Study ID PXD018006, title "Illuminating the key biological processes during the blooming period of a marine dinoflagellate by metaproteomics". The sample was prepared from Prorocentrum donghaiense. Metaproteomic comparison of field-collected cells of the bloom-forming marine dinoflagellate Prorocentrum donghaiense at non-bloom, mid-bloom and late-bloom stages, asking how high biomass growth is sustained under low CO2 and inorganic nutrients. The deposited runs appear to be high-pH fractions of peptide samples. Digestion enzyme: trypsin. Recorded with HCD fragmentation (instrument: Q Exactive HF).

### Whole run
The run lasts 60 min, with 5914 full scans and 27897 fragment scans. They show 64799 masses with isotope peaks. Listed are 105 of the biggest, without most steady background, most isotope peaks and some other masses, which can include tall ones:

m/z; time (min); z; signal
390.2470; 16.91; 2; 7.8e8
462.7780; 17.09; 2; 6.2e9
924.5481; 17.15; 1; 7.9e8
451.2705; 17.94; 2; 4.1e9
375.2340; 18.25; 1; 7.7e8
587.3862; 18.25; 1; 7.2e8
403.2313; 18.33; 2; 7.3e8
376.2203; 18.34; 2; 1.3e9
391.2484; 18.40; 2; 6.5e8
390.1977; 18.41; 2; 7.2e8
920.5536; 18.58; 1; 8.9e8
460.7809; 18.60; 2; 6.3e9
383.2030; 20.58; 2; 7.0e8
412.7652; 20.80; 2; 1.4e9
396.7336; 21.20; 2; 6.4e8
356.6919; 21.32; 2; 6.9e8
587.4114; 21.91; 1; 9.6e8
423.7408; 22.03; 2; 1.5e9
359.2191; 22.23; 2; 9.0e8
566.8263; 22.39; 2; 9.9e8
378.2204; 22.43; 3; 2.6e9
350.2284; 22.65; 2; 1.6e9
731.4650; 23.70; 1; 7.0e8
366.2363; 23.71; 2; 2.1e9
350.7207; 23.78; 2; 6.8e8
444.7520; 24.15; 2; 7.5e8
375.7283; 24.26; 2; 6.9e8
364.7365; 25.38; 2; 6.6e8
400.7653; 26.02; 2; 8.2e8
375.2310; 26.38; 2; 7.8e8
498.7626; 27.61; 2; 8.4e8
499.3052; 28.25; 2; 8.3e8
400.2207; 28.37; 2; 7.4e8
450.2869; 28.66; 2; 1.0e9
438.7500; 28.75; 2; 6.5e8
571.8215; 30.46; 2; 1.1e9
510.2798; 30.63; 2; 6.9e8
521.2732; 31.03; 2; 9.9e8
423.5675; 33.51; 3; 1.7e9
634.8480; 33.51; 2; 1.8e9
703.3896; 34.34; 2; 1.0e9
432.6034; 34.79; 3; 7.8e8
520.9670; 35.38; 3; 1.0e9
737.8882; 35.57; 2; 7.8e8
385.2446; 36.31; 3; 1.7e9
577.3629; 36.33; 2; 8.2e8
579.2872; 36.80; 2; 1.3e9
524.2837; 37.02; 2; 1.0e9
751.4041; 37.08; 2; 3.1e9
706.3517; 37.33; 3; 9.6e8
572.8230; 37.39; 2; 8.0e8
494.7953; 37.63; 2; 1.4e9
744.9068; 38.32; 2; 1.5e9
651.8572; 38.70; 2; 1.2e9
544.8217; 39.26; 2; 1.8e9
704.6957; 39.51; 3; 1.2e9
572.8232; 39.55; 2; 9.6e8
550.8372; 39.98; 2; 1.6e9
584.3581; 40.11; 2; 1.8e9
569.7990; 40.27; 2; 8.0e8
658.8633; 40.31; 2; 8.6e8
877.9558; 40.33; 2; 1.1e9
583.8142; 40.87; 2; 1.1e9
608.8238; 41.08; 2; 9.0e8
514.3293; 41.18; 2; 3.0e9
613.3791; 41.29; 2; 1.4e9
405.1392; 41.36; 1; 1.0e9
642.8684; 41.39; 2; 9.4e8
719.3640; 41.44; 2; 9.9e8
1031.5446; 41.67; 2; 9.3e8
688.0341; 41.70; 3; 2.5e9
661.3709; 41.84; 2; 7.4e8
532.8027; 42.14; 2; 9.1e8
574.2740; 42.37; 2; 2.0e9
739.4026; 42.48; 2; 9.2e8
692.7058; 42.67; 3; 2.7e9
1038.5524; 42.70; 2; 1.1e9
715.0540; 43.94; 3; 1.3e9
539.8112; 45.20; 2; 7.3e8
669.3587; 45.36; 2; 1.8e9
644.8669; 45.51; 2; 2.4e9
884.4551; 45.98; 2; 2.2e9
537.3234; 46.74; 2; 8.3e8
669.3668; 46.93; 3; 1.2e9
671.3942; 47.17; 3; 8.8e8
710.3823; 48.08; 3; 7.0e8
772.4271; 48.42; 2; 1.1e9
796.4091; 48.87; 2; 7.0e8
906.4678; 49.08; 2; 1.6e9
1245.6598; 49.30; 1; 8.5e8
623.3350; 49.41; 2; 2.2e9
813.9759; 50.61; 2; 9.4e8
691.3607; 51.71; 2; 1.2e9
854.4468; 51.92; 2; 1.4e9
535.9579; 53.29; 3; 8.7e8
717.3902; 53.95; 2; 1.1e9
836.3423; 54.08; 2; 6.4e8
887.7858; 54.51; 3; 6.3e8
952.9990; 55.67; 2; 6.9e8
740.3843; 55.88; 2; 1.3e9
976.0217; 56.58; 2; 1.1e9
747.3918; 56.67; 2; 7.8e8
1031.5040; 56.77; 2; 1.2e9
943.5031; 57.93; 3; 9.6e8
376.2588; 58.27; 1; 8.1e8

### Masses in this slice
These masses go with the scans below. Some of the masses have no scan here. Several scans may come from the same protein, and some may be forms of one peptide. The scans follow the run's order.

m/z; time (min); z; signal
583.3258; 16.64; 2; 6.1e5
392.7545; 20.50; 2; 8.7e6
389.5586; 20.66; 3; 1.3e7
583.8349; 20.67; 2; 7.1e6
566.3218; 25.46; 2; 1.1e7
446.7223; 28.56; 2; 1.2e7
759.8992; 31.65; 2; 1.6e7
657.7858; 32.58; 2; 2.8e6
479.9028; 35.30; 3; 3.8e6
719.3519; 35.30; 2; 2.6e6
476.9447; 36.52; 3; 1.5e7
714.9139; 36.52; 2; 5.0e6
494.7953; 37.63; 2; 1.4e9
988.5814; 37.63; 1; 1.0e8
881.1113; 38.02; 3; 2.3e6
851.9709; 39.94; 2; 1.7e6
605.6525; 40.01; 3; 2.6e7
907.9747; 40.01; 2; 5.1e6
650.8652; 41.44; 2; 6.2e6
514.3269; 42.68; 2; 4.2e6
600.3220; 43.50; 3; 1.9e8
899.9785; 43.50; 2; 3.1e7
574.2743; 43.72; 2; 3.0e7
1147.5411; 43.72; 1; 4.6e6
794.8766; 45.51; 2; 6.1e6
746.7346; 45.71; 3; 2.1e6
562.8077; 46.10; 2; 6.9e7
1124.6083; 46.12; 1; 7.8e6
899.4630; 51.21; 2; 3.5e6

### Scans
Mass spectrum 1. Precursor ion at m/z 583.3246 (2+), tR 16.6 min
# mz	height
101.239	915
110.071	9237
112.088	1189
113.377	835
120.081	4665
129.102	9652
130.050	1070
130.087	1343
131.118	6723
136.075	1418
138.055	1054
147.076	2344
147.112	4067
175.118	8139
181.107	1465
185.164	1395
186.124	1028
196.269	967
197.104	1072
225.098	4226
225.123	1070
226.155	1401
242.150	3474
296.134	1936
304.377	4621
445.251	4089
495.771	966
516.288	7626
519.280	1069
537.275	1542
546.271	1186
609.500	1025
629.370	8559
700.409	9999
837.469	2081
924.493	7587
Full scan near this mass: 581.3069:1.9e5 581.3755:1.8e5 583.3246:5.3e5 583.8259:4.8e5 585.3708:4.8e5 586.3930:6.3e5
Assignments: no ion series assigned
Putative peptide: not identified

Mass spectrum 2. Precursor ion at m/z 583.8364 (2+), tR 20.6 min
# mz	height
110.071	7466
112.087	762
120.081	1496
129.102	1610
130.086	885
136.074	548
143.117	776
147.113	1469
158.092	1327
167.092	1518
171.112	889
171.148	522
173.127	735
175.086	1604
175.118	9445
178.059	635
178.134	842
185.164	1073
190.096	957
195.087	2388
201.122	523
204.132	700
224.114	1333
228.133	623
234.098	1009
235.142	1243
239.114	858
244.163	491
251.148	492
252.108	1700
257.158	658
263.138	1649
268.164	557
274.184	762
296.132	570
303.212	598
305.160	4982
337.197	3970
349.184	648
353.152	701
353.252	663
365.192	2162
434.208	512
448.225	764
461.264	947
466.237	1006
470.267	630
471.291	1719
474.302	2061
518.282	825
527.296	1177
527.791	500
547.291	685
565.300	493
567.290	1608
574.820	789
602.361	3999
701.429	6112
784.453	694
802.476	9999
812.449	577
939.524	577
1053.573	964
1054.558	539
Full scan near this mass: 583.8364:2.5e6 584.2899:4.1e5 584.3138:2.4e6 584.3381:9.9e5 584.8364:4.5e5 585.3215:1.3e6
Assignments: 175.118 y1 +R | 274.184 y2 +V | 474.302 y4 +SI | 602.361 y5 +Q | 701.429 y6 +V | 802.476 y7 +T | 939.524 y8 +H | 470.267 y8^2 | 1053.573 y10 +GG | 527.296 y10^2 | 171.112 b2 +IG | 228.133 b3 +G | 365.192 b4 +H | 466.237 b5 +T | 565.300 b6 +V | 158.092 y1-NH3 | 257.158 y2-NH3 | 784.453 y7-H2O | 461.264 y8-H2O^2 | 518.282 y10-H2O^2 | 448.225 b5-H2O | 547.291 b6-H2O | 143.117 a2 | 337.197 a4 | 574.820 p-H2O^2 | 167.092 internal-GH-CO | 173.127 internal-TV-CO | 195.087 internal-GH | 201.122 internal-TV | 239.114 internal-HT | 252.108 internal-GGH | 296.132 internal-GHT | 110.071 Imm-H | 112.087 Imm-R-NH3
Putative peptide: IGGHTVQSIVR (confidence 0.99)
From: Uncharacterized protein (PCOR1329_LOCUS52353, A0ABN9UWD4, Prorocentrum cordatum)

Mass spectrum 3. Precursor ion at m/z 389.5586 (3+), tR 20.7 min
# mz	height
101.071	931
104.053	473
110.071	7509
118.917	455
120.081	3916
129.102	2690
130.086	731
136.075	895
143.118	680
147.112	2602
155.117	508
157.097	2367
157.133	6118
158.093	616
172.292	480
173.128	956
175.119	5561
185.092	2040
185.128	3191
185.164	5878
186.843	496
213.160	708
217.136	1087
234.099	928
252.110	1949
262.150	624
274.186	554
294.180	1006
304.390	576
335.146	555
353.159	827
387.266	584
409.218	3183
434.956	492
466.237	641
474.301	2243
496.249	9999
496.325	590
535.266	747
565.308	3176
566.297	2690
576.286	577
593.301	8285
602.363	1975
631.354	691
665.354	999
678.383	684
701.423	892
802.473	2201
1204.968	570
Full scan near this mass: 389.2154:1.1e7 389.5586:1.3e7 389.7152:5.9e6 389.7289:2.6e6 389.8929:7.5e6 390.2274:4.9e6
Same neutral mass as scan 2, at another charge and at about the same time. Recurring here: that scan's b5, b6, y1, y2, y4, y5, y6 and y7.
Assignments: 175.119 y1 +R | 274.186 y2 +V | 387.266 y3 +I | 474.301 y4 +S | 602.363 y5 +Q | 701.423 y6 +V | 802.473 y7 +T | 466.237 b5 | 565.308 b6 +V | 158.093 y1-NH3 | 143.118 a2 | 252.110 internal-GGH | 101.071 Imm-Q | 110.071 Imm-H
Putative peptide: IGGHTVQSIVR (confidence 0.99)
From: Uncharacterized protein (PCOR1329_LOCUS52353, A0ABN9UWD4, Prorocentrum cordatum)

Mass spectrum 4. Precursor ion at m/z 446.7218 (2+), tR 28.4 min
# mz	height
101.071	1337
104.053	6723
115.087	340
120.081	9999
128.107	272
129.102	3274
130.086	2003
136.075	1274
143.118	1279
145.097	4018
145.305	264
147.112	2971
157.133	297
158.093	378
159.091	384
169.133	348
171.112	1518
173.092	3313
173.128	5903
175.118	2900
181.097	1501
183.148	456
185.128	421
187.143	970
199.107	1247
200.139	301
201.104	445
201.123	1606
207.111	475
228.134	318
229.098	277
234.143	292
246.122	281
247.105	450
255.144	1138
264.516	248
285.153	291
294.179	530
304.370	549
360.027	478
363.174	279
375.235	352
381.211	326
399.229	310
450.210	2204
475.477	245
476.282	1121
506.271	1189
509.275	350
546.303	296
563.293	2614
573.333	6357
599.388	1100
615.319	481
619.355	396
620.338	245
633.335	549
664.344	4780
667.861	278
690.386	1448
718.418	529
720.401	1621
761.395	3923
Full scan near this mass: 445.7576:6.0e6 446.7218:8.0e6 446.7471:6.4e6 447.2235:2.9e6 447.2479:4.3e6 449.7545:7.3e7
Assignments: 175.118 y1 +R | 363.174 y3 +GM | 450.210 y4 +S | 563.293 y5 +L | 664.344 y6 +T | 761.395 y7 +P | 229.098 b2 +MP | 158.093 y1-NH3 | 201.104 a2 | 104.053 Imm-M
Putative peptide: MPTLSGMR (confidence 0.99)
From: Glutamyl/glutaminyl-tRNA synthetase class Ib catalytic domain-containing protein (PCOR1329_LOCUS27831, A0ABN9SE00, Prorocentrum cordatum)

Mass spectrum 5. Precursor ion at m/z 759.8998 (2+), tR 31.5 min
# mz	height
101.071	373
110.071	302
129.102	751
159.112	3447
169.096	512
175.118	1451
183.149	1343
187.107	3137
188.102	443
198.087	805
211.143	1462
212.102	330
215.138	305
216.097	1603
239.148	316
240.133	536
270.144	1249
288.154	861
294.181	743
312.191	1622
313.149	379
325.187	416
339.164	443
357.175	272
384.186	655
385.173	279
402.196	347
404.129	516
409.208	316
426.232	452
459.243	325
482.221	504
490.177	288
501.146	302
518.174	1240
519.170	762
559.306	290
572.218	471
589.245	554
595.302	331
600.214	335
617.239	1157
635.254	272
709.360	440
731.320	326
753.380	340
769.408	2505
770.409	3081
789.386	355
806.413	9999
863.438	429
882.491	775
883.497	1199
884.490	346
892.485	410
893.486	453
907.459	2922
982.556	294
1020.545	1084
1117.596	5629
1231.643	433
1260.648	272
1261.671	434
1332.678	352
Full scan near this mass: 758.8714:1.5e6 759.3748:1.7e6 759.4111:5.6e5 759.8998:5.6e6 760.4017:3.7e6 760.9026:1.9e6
Assignments: no ion series assigned
Putative peptide: none found

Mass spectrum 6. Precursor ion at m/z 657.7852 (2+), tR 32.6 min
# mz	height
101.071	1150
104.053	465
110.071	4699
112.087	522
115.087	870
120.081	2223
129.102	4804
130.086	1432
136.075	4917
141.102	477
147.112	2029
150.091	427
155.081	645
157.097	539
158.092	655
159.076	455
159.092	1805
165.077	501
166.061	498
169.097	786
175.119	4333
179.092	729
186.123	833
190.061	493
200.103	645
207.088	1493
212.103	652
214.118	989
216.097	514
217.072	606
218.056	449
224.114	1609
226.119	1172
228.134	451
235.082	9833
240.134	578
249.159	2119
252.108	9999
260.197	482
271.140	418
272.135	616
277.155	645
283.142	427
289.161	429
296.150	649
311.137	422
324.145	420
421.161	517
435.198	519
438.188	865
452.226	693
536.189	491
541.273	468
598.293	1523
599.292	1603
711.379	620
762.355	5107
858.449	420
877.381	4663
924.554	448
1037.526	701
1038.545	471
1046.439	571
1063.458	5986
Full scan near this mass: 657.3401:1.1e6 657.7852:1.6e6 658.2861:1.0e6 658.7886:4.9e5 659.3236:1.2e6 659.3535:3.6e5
Assignments: no ion series assigned
Putative peptide: no peptide assigned

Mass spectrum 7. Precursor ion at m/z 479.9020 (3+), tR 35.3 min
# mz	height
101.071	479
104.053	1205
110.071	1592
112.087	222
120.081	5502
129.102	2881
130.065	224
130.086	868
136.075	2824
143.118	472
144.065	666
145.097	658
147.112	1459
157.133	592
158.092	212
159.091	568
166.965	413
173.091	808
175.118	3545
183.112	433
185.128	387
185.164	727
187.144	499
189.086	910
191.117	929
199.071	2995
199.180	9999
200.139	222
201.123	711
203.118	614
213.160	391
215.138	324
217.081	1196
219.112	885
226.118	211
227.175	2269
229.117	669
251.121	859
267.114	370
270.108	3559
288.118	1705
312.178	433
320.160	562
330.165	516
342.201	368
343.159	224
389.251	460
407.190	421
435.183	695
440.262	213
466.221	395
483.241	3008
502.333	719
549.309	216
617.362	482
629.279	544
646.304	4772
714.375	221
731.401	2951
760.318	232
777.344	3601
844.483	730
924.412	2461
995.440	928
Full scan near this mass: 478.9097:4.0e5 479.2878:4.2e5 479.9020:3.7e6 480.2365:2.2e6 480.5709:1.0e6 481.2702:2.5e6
Assignments: 175.118 y1 +R | 312.178 y2 +H | 483.241 y4 +GN | 646.304 y5 +Y | 777.344 y6 +M | 924.412 y7 +F | 995.440 y8 +A | 227.175 b2 +LL | 342.201 b3 +D | 158.092 y1-NH3 | 629.279 y5-NH3 | 760.318 y6-NH3 | 199.180 a2 | 145.097 internal-TA-CO | 173.091 internal-TA | 189.086 internal-DT-CO | 191.117 internal-AF-CO | 199.071 internal-DT-H2O | 201.123 internal-LD-CO | 217.081 internal-DT | 219.112 internal-AF | 229.117 internal-LD | 270.108 internal-DTA-H2O | 288.118 internal-DTA | 320.160 internal-TAF | 330.165 internal-LDT | 435.183 internal-DTAF | 104.053 Imm-M | 110.071 Imm-H | 112.087 Imm-R-NH3 | 120.081 Imm-F | 136.075 Imm-Y
Putative peptide: LLDTAFMYGNHR (confidence 0.99)
From: NADP-dependent oxidoreductase domain-containing protein (PCOR1329_LOCUS15621, A0ABN9R3M2, Prorocentrum cordatum)

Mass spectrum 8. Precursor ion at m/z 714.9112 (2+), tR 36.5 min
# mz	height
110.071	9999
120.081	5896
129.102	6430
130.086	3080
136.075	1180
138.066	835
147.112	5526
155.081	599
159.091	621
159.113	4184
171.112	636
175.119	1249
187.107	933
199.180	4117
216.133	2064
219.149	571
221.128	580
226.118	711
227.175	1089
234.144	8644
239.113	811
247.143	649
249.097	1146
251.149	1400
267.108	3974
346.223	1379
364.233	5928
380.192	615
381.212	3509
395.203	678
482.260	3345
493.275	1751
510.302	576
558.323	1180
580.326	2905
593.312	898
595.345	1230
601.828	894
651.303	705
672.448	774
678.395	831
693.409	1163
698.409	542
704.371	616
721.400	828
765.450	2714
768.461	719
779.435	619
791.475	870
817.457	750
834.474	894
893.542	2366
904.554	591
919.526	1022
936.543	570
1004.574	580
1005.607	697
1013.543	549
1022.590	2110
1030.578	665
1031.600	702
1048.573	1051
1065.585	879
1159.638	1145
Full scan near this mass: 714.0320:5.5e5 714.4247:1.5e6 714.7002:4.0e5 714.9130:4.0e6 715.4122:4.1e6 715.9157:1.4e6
Assignments: 147.112 y1 +K | 234.144 y2 +S | 381.212 y3 +F | 482.260 y4 +T | 595.345 y5 +L | 765.450 y7 +GL | 936.543 y8 +K[+43.0058] | 1065.585 y9 +E | 601.828 y10^2 +H | 227.175 b2 +LL | 364.233 b3 +H | 493.275 b4 +E | 721.400 b6 +K[+43.0058]G | 834.474 b7 +L | 129.102 y1-H2O | 130.086 y1-NH3 | 216.133 y2-H2O | 919.526 y8-NH3 | 1048.573 y9-NH3 | 593.312 y10-NH3^2 | 346.223 b3-H2O | 704.371 b6-NH3 | 817.457 b7-NH3 | 199.180 a2 | 171.112 internal-GL | 239.113 internal-HE-CO | 249.097 internal-HE-H2O | 251.149 internal-LH | 267.108 internal-HE | 380.192 internal-LHE | 110.071 Imm-H | 120.081 Imm-F
Putative peptide: LLHEK[+43.0058]GLLTFSK (confidence 0.90)
From: 40S ribosomal protein S21 (PCOR1329_LOCUS7195, A0ABN9Q2L2, Prorocentrum cordatum)

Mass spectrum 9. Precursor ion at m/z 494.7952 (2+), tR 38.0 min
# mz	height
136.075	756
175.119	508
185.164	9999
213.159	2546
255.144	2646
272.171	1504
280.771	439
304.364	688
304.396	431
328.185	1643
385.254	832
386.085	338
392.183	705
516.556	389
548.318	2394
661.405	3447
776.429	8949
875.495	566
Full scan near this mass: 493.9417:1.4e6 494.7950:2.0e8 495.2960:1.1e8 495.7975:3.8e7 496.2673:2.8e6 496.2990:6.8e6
Assignments: 175.119 y1 +R | 272.171 y2 +P | 385.254 y3 +I | 548.318 y4 +Y | 661.405 y5 +L | 776.429 y6 +D | 875.495 y7 +V | 213.159 b2 +IV | 328.185 b3 +D | 255.144 y2-NH3 | 185.164 a2 | 392.183 internal-DLY | 136.075 Imm-Y
Putative peptide: IVDLYIPR (confidence 0.99)
From: 40S ribosomal protein S21 (PCOR1329_LOCUS7195, A0ABN9Q2L2, Prorocentrum cordatum)

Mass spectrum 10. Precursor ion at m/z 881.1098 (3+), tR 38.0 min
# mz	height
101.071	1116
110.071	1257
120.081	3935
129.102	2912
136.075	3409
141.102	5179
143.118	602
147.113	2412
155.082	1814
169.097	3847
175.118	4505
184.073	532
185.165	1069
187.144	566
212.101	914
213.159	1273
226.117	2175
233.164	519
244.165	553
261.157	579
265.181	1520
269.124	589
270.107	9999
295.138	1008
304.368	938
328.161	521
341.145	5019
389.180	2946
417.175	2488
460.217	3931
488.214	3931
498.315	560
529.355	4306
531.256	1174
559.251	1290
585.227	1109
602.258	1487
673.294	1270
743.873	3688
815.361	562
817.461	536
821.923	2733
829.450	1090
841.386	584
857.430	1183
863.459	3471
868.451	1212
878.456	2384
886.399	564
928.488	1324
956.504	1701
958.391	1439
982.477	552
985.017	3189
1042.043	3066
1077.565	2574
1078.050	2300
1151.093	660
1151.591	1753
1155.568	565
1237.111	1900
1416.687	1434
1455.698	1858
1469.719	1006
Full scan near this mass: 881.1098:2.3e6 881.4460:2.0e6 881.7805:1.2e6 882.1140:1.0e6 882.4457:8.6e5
Assignments: 175.118 y1 +R | 743.873 y14^2 | 821.923 y16^2 +GV | 878.456 y17^2 +L | 956.504 y19^2 +GV | 985.017 y20^2 +G | 1042.043 y21^2 +N | 1077.565 y22^2 +A | 1151.093 y23^2 +F | 1237.111 y25^2 +GD | 857.430 y26^3 +P | 169.097 b2 +AP | 226.117 b3 +G | 341.145 b4 +D | 488.214 b5 +F | 559.251 b6 +A | 673.294 b7 +N | 886.399 b10 +GGV | 1155.568 b13 +LGV | 1469.719 y14-NH3 | 141.102 a2 | 460.217 a5 | 531.256 a6 | 155.082 internal-PG | 185.165 internal-VL-CO | 212.101 internal-PN | 213.159 internal-VL | 269.124 internal-PNG | 270.107 internal-PGD | 328.161 internal-NGGV | 417.175 internal-PGDF | 602.258 internal-PGDFAN | 120.081 Imm-F | 1151.591 y23^2 M+1
Putative peptide: APGDFANGGVLGVPNGSTMPLGEARTR (confidence 0.90)
From: Uncharacterized protein (PCOR1329_LOCUS81751, A0ABN9Y4X5, Prorocentrum cordatum)

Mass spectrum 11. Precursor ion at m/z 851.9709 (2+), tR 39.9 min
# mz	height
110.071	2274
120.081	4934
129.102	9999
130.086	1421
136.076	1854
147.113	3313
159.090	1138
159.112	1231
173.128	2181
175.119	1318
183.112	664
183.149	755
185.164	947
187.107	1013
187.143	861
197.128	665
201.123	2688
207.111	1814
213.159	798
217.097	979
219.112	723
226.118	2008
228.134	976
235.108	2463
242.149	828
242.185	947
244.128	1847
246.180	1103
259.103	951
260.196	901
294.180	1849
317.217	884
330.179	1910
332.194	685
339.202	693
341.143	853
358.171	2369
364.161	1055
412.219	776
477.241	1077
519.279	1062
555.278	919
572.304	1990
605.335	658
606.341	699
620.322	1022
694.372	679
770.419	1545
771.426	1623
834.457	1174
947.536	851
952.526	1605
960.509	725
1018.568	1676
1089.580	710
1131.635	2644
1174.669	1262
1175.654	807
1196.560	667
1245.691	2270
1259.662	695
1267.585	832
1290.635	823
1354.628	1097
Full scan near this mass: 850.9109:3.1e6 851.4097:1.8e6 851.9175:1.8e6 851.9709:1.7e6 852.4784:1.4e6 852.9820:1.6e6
Assignments: 147.113 y1 +K | 246.180 y2 +V | 317.217 y3 +A | 694.372 y6 +YVD | 1131.635 y10 | 1245.691 y11 +N | 572.304 b5 | 129.102 y1-H2O | 130.086 y1-NH3 | 197.128 b2-H2O | 555.278 b5-NH3 | 187.143 a2 | 339.202 internal-PIQ | 358.171 internal-DKN | 136.076 Imm-Y
Putative peptide: LTDKNPIQVYVDAVK (confidence 0.90)
From: Small ribosomal subunit protein uS7 domain-containing protein (PCOR1329_LOCUS67788, A0ABN9WM38, Prorocentrum cordatum)

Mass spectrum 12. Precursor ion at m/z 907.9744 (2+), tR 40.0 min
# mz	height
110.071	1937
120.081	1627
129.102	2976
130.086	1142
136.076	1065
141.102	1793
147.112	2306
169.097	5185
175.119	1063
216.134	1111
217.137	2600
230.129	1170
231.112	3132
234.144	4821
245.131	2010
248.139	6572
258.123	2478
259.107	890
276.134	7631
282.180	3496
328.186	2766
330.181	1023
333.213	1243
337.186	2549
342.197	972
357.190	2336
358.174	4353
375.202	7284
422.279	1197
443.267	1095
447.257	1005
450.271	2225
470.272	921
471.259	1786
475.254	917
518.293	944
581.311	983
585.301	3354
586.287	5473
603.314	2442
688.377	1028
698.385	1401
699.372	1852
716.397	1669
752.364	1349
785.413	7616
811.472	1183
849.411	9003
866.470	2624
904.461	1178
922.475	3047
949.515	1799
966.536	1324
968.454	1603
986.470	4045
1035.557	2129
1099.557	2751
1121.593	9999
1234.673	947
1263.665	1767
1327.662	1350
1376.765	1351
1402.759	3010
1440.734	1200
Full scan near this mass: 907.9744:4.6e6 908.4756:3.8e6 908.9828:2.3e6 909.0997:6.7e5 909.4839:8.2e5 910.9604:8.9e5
Assignments: 147.112 y1 +K | 234.144 y2 +S | 333.213 y3 +V | 447.257 y4 +N | 518.293 y5 +A | 752.364 y7 +SM[+15.9949] | 849.411 y8 +P | 986.470 y9 +H | 1099.557 y10 +I | 1327.662 y12 +DI | 1440.734 y13 +L | 276.134 b2 +QF | 375.202 b3 +V | 603.314 b5 +LD | 716.397 b6 +I | 966.536 b8 +IH | 129.102 y1-H2O | 130.086 y1-NH3 | 216.134 y2-H2O | 785.413 y8-CH4SO | 922.475 y9-CH4SO | 968.454 y9-H2O | 1035.557 y10-CH4SO | 1263.665 y12-CH4SO | 258.123 b2-H2O | 259.107 b2-NH3 | 357.190 b3-H2O | 358.174 b3-NH3 | 470.272 b4-H2O | 471.259 b4-NH3 | 585.301 b5-H2O | 586.287 b5-NH3 | 698.385 b6-H2O | 699.372 b6-NH3 | 811.472 b7-H2O | 949.515 b8-NH3 | 475.254 b8-NH3^2 | 248.139 a2 | 328.186 internal-VLD | 110.071 Imm-H | 120.081 Imm-F
Putative peptide: QFVLDIIHPSM[+15.9949]ANVSK (confidence 0.99)
From: 40S ribosomal protein S24 (PCOR1329_LOCUS54026, A0ABN9V2P3, Prorocentrum cordatum)

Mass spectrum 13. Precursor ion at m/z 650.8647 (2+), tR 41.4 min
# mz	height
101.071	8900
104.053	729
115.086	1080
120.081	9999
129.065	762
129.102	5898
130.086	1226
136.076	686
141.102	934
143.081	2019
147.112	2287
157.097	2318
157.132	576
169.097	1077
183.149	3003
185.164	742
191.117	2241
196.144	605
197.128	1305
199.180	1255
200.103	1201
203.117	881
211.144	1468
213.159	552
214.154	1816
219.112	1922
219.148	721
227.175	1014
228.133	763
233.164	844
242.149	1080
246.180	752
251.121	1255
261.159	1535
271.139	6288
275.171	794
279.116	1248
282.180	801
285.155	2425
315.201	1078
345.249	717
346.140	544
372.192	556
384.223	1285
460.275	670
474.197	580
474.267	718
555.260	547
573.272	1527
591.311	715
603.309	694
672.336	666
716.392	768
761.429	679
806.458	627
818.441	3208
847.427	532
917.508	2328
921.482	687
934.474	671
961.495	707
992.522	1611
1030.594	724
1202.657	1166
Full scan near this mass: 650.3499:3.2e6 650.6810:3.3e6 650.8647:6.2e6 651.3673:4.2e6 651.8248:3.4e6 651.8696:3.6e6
Assignments: 147.112 y1 +K | 246.180 y2 +V | 345.249 y3 +V | 460.275 y4 +D | 591.311 y5 +M | 818.441 y8 +GGL | 917.508 y9 +V | 1030.594 y10 +I | 143.081 b2 +AA | 271.139 b3 +Q | 384.223 b4 +I | 129.102 y1-H2O | 130.086 y1-NH3 | 115.086 a2 | 228.133 internal-GGL | 346.140 internal-MDV | 101.071 Imm-Q | 104.053 Imm-M
Putative peptide: AAQIVGGLMDVVK (confidence 0.99)
From: Uncharacterized protein (PCOR1329_LOCUS19703, A0ABN9RD80, Prorocentrum cordatum)

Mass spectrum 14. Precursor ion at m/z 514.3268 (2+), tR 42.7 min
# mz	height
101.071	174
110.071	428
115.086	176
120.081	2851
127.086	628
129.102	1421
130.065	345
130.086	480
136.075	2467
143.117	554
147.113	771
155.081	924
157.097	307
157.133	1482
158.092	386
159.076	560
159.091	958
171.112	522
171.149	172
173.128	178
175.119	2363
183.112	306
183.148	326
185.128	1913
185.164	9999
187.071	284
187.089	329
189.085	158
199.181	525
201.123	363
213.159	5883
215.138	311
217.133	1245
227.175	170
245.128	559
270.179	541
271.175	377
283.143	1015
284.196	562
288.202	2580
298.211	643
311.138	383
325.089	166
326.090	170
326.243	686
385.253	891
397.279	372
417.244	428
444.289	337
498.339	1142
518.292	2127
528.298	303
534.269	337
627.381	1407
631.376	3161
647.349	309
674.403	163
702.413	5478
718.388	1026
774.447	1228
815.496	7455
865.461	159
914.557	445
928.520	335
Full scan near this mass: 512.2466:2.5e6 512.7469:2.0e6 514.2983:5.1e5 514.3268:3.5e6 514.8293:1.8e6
Assignments: 175.119 y1 +R | 288.202 y2 +I | 417.244 y3 +E | 518.292 y4 +T | 631.376 y5 +L | 702.413 y6 +A | 815.496 y7 +I | 914.557 y8 +V | 213.159 b2 +LV | 326.243 b3 +I | 397.279 b4 +A | 158.092 y1-NH3 | 271.175 y2-NH3 | 185.164 a2 | 157.133 internal-IA-CO | 185.128 internal-IA | 215.138 internal-LT | 284.196 internal-VIA | 298.211 internal-IAL
Putative peptide: LVIALTEIR (confidence 0.99)
From: Uncharacterized protein (PCOR1329_LOCUS78435, A0ABN9XSB6, Prorocentrum cordatum)

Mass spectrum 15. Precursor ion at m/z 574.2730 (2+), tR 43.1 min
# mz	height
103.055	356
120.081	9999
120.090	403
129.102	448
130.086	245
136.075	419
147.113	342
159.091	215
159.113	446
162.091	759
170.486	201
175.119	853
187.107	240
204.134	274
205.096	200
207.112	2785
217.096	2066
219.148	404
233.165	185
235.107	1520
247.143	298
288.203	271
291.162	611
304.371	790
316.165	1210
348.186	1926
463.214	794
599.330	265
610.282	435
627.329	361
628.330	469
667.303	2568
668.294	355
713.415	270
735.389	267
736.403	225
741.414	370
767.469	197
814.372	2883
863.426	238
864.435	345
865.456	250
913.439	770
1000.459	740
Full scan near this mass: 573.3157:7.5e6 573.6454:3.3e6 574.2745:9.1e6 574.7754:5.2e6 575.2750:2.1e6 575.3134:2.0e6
Assignments: 147.113 y1 +K | 204.134 y2 +G | 291.162 y3 +S | 348.186 y4 +G | 463.214 y5 +D | 610.282 y6 +F | 667.303 y7 +G | 814.372 y8 +F | 913.439 y9 +V | 235.107 b2 +FS | 129.102 y1-H2O | 130.086 y1-NH3 | 187.107 y2-NH3 | 217.096 b2-H2O | 316.165 b3-H2O | 207.112 a2 | 205.096 internal-FG | 219.148 internal-VF-CO | 247.143 internal-VF | 120.081 Imm-F
Putative peptide: FSVFGFDGSGK (confidence 0.99)
From: Uncharacterized protein (PCOR1329_LOCUS35658, A0ABN9T535, Prorocentrum cordatum)

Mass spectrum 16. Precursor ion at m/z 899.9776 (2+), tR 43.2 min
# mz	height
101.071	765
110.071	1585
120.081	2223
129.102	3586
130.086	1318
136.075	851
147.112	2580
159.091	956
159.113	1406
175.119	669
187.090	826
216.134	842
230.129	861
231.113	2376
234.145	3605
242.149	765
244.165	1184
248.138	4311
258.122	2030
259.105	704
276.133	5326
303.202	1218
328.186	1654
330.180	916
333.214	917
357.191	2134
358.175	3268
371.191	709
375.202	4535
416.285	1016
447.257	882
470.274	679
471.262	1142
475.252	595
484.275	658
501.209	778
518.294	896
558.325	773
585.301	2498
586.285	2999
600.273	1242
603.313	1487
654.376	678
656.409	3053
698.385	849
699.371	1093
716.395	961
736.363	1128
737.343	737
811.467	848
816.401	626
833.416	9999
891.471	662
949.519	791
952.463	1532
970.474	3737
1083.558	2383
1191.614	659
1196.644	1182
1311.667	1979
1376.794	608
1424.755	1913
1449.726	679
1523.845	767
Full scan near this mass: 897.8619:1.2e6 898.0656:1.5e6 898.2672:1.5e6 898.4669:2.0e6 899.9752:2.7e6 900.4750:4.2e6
Relative to scan 12, this peptide measures about 15.99 Da lighter. Recurring here: that scan's b3, b5, b6, y1, y2, y3, y4 and y5. Shifted by that mass: that scan's y7 to 736.363, y8 to 833.416, y9 to 970.474, y10 to 1083.558, y12 to 1311.667.
Assignments: 147.112 y1 +K | 234.145 y2 +S | 333.214 y3 +V | 447.257 y4 +N | 518.294 y5 +A | 736.363 y7 +SM | 833.416 y8 +P | 970.474 y9 +H | 1083.558 y10 +I | 1196.644 y11 +I | 1311.667 y12 +D | 1424.755 y13 +L | 276.133 b2 +QF | 375.202 b3 +V | 603.313 b5 +LD | 716.395 b6 +I | 129.102 y1-H2O | 130.086 y1-NH3 | 216.134 y2-H2O | 952.463 y9-H2O | 258.122 b2-H2O | 259.105 b2-NH3 | 357.191 b3-H2O | 358.175 b3-NH3 | 470.274 b4-H2O | 471.262 b4-NH3 | 585.301 b5-H2O | 586.285 b5-NH3 | 698.385 b6-H2O | 699.371 b6-NH3 | 811.467 b7-H2O | 949.519 b8-NH3 | 1449.726 b13-NH3 | 101.071 a1 | 248.138 a2 | 891.471 p-NH3^2 | 328.186 internal-VLD | 475.252 internal-FVLD | 501.209 internal-PSMAN | 110.071 Imm-H | 120.081 Imm-F
Putative peptide: QFVLDIIHPSMANVSK (confidence 0.99)
From: 40S ribosomal protein S24 (PCOR1329_LOCUS54026, A0ABN9V2P3, Prorocentrum cordatum)

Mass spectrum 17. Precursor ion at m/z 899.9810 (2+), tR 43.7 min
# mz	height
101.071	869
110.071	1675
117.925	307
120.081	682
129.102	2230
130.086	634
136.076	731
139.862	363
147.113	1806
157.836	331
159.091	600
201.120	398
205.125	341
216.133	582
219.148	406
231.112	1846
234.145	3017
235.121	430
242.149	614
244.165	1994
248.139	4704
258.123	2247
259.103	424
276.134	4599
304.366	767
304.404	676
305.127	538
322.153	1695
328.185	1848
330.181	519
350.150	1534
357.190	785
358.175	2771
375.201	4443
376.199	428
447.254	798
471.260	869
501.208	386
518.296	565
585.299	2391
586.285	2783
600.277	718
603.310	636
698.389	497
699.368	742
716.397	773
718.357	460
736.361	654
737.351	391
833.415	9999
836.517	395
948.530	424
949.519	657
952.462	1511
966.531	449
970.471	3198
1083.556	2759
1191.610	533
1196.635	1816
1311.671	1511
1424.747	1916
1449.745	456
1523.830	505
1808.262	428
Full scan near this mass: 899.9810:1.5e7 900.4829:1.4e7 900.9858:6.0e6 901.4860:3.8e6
Same precursor as scan 16. Shared peaks include that scan's y5, y7, y8, y9, y10, y11, y12 and y13.
Assignments: 147.113 y1 +K | 234.145 y2 +S | 447.254 y4 +NV | 518.296 y5 +A | 736.361 y7 +SM | 833.415 y8 +P | 970.471 y9 +H | 1083.556 y10 +I | 1196.635 y11 +I | 1311.671 y12 +D | 1424.747 y13 +L | 1523.830 y14 +V | 276.134 b2 +QF | 375.201 b3 +V | 603.310 b5 +LD | 716.397 b6 +I | 966.531 b8 +IH | 129.102 y1-H2O | 130.086 y1-NH3 | 216.133 y2-H2O | 718.357 y7-H2O | 952.462 y9-H2O | 258.123 b2-H2O | 259.103 b2-NH3 | 357.190 b3-H2O | 358.175 b3-NH3 | 471.260 b4-NH3 | 585.299 b5-H2O | 586.285 b5-NH3 | 698.389 b6-H2O | 699.368 b6-NH3 | 948.530 b8-H2O | 949.519 b8-NH3 | 101.071 a1 | 248.139 a2 | 328.185 internal-VLD | 501.208 internal-PSMAN | 600.277 internal-PSMANV | 110.071 Imm-H | 120.081 Imm-F
Putative peptide: QFVLDIIHPSMANVSK (confidence 0.99)
From: 40S ribosomal protein S24 (PCOR1329_LOCUS54026, A0ABN9V2P3, Prorocentrum cordatum)

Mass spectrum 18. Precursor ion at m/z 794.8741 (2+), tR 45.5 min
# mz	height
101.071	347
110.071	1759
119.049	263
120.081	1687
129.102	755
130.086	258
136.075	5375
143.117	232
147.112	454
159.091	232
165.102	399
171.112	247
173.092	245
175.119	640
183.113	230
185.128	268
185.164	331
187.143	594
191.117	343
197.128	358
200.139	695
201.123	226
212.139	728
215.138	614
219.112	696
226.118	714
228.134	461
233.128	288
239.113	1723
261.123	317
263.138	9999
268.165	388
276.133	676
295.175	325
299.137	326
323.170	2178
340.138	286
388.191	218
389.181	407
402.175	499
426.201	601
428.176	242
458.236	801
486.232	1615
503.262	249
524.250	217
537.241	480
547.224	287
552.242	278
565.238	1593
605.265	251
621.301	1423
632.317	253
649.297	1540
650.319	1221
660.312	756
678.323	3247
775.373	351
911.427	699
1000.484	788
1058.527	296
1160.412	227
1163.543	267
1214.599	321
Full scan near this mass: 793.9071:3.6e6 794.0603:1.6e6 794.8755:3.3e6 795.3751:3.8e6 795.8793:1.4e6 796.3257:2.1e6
Assignments: 263.138 y2 +PF | 426.201 y3 +Y | 911.427 y7 | 239.113 b2 +HT | 402.175 b3 +Y | 565.238 b4 +Y | 678.323 b5 +I | 775.373 b6 +P | 388.191 b6^2 | 1000.484 b8 +PQ | 1163.543 b9 +Y | 547.224 b4-H2O | 660.312 b5-H2O | 537.241 a4 | 226.118 internal-PQ | 233.128 internal-YP-CO | 261.123 internal-YP | 323.170 internal-PPQ | 389.181 internal-PQY | 486.232 internal-PPQY | 552.242 internal-PQYY | 649.297 internal-PPQYY | 101.071 Imm-Q | 110.071 Imm-H | 120.081 Imm-F | 136.075 Imm-Y
Putative peptide: HTYYIPPQYYPF (confidence 0.99)
From: Uncharacterized protein (PCOR1329_LOCUS73624, A0ABN9X5G5, Prorocentrum cordatum)

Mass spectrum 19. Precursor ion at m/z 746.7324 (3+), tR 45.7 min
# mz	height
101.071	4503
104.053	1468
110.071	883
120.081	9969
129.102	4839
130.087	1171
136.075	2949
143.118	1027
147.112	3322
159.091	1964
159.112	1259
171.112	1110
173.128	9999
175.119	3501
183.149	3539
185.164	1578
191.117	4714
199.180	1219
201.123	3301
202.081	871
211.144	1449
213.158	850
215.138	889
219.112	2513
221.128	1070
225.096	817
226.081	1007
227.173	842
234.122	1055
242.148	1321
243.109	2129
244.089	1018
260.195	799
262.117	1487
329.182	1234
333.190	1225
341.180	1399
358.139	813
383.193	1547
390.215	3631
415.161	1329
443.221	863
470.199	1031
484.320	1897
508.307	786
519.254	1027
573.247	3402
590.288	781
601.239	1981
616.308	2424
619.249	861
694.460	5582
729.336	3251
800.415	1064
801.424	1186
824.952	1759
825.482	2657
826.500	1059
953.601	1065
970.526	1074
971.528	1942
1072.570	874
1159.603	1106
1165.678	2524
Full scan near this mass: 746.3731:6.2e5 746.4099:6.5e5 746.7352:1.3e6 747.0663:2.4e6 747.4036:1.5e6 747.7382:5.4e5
Assignments: no ion series assigned
Putative peptide: unassigned

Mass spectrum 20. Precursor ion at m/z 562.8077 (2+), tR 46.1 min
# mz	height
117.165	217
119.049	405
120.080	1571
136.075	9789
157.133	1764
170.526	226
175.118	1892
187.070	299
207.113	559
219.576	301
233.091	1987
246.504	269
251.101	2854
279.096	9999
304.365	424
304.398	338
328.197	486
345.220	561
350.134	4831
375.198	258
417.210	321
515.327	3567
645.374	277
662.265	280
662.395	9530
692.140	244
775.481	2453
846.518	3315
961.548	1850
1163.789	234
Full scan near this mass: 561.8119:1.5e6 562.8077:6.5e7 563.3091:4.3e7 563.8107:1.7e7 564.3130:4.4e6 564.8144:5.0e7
Assignments: 175.118 y1 +R | 345.220 y3 +GL | 515.327 y5 +GL | 662.395 y6 +F | 775.481 y7 +I | 846.518 y8 +A | 961.548 y9 +D | 279.096 b2 +YD | 350.134 b3 +A | 328.197 y3-NH3 | 645.374 y6-NH3 | 251.101 a2 | 187.070 internal-DA | 375.198 internal-FGLG | 120.080 Imm-F | 136.075 Imm-Y
Putative peptide: YDAIFGLGLR (confidence 0.99)
From: Uncharacterized protein (PCOR1329_LOCUS31940, A0ABN9SRE8, Prorocentrum cordatum)

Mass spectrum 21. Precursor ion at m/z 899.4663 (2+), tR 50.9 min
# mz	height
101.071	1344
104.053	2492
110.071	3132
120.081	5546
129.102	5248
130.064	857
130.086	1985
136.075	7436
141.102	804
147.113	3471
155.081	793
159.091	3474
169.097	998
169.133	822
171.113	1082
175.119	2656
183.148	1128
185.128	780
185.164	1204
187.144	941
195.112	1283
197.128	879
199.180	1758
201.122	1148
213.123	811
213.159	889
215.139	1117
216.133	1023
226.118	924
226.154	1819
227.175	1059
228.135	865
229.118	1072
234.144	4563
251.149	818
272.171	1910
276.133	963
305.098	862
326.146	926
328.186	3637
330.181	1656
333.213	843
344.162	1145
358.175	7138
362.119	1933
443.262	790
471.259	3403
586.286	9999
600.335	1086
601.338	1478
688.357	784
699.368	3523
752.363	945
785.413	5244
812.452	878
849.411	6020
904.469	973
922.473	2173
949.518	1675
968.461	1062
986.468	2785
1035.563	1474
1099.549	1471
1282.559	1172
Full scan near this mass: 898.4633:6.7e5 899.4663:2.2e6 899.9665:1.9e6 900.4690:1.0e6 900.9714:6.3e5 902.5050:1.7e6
Relative to scan 12, this peptide measures about 17.02 Da lighter. Recurring here: scan 12's y1, y2, y3, y7, y8, y9 and y10. Moved by the same mass: that scan's b5 to 586.286, b6 to 699.368, b8 to 949.518.
Assignments: 147.113 y1 +K | 234.144 y2 +S | 333.213 y3 +V | 752.363 y7 | 849.411 y8 +P | 986.468 y9 +H | 1099.549 y10 +I | 358.175 b3 +[-17.0265]-QFV | 471.259 b4 +L | 586.286 b5 +D | 699.368 b6 +I | 812.452 b7 +I | 949.518 b8 +H | 129.102 y1-H2O | 130.086 y1-NH3 | 216.133 y2-H2O | 688.357 y7-CH4SO | 785.413 y8-CH4SO | 922.473 y9-CH4SO | 968.461 y9-H2O | 330.181 a3 | 443.262 a4 | 185.164 internal-VL-CO | 199.180 internal-II-CO | 201.122 internal-LD-CO | 213.159 internal-VL | 227.175 internal-II | 229.118 internal-LD | 251.149 internal-IH | 328.186 internal-VLD | 101.071 Imm-Q | 104.053 Imm-M | 110.071 Imm-H | 120.081 Imm-F
Putative peptide: [-17.0265]-QFVLDIIHPSM[+15.9949]ANVSK (confidence 0.99)
From: 40S ribosomal protein S24 (PCOR1329_LOCUS54026, A0ABN9V2P3, Prorocentrum cordatum)

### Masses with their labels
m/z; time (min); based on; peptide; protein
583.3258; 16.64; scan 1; unlabelled; -
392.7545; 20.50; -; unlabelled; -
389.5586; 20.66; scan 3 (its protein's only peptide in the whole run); IGGHTVQSIVR; Uncharacterized protein (A0ABN9UWD4) (rests on one peptide)
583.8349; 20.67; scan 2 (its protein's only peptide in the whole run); IGGHTVQSIVR; Uncharacterized protein (A0ABN9UWD4) (rests on one peptide)
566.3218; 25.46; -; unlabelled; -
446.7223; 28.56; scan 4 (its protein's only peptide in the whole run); MPTLSGMR; Glutamyl/glutaminyl-tRNA synthetase class Ib catalytic domain-containing protein (A0ABN9SE00) (rests on one peptide)
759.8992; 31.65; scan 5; unlabelled; -
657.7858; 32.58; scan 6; unlabelled; -
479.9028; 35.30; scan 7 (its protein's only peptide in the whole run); LLDTAFMYGNHR; NADP-dependent oxidoreductase domain-containing protein (A0ABN9R3M2) (rests on one peptide)
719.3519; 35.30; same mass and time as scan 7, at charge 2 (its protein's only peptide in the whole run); LLDTAFMYGNHR; NADP-dependent oxidoreductase domain-containing protein (A0ABN9R3M2) (rests on one peptide)
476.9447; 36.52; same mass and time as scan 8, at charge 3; LLHEK[+43.0058]GLLTFSK; 40S ribosomal protein S21 (A0ABN9Q2L2)
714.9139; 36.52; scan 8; LLHEK[+43.0058]GLLTFSK; 40S ribosomal protein S21 (A0ABN9Q2L2)
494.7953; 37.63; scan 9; IVDLYIPR; 40S ribosomal protein S21 (A0ABN9Q2L2)
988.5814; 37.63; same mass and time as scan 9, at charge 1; IVDLYIPR; 40S ribosomal protein S21 (A0ABN9Q2L2)
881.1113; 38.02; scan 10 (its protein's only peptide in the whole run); APGDFANGGVLGVPNGSTMPLGEARTR; Uncharacterized protein (A0ABN9Y4X5) (rests on one peptide)
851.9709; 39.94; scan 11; LTDKNPIQVYVDAVK; Small ribosomal subunit protein uS7 domain-containing protein (A0ABN9WM38)
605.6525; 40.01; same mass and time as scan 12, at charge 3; QFVLDIIHPSM[+15.9949]ANVSK; 40S ribosomal protein S24 (A0ABN9V2P3)
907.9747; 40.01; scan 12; QFVLDIIHPSM[+15.9949]ANVSK; 40S ribosomal protein S24 (A0ABN9V2P3)
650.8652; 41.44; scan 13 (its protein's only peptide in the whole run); AAQIVGGLMDVVK; Uncharacterized protein (A0ABN9RD80) (rests on one peptide)
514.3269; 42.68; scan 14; LVIALTEIR; Uncharacterized protein (A0ABN9XSB6)
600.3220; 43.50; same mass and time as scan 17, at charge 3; QFVLDIIHPSMANVSK; 40S ribosomal protein S24 (A0ABN9V2P3)
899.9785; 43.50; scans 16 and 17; QFVLDIIHPSMANVSK; 40S ribosomal protein S24 (A0ABN9V2P3)
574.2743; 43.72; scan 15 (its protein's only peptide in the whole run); FSVFGFDGSGK; Uncharacterized protein (A0ABN9T535) (rests on one peptide)
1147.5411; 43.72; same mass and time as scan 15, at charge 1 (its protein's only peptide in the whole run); FSVFGFDGSGK; Uncharacterized protein (A0ABN9T535) (rests on one peptide)
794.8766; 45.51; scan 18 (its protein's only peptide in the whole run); HTYYIPPQYYPF; Uncharacterized protein (A0ABN9X5G5) (rests on one peptide)
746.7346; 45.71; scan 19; unlabelled; -
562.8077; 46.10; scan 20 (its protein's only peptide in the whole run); YDAIFGLGLR; Uncharacterized protein (A0ABN9SRE8) (rests on one peptide)
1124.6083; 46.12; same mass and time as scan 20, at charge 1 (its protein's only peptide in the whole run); YDAIFGLGLR; Uncharacterized protein (A0ABN9SRE8) (rests on one peptide)
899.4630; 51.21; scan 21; [-17.0265]-QFVLDIIHPSM[+15.9949]ANVSK; 40S ribosomal protein S24 (A0ABN9V2P3)

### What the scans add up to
- Scans 8 and 9: 2 peptides of 40S ribosomal protein S21 (PCOR1329_LOCUS7195, A0ABN9Q2L2, Prorocentrum cordatum). These scans cover residues 8-15 and 157-168 of its 168 residues.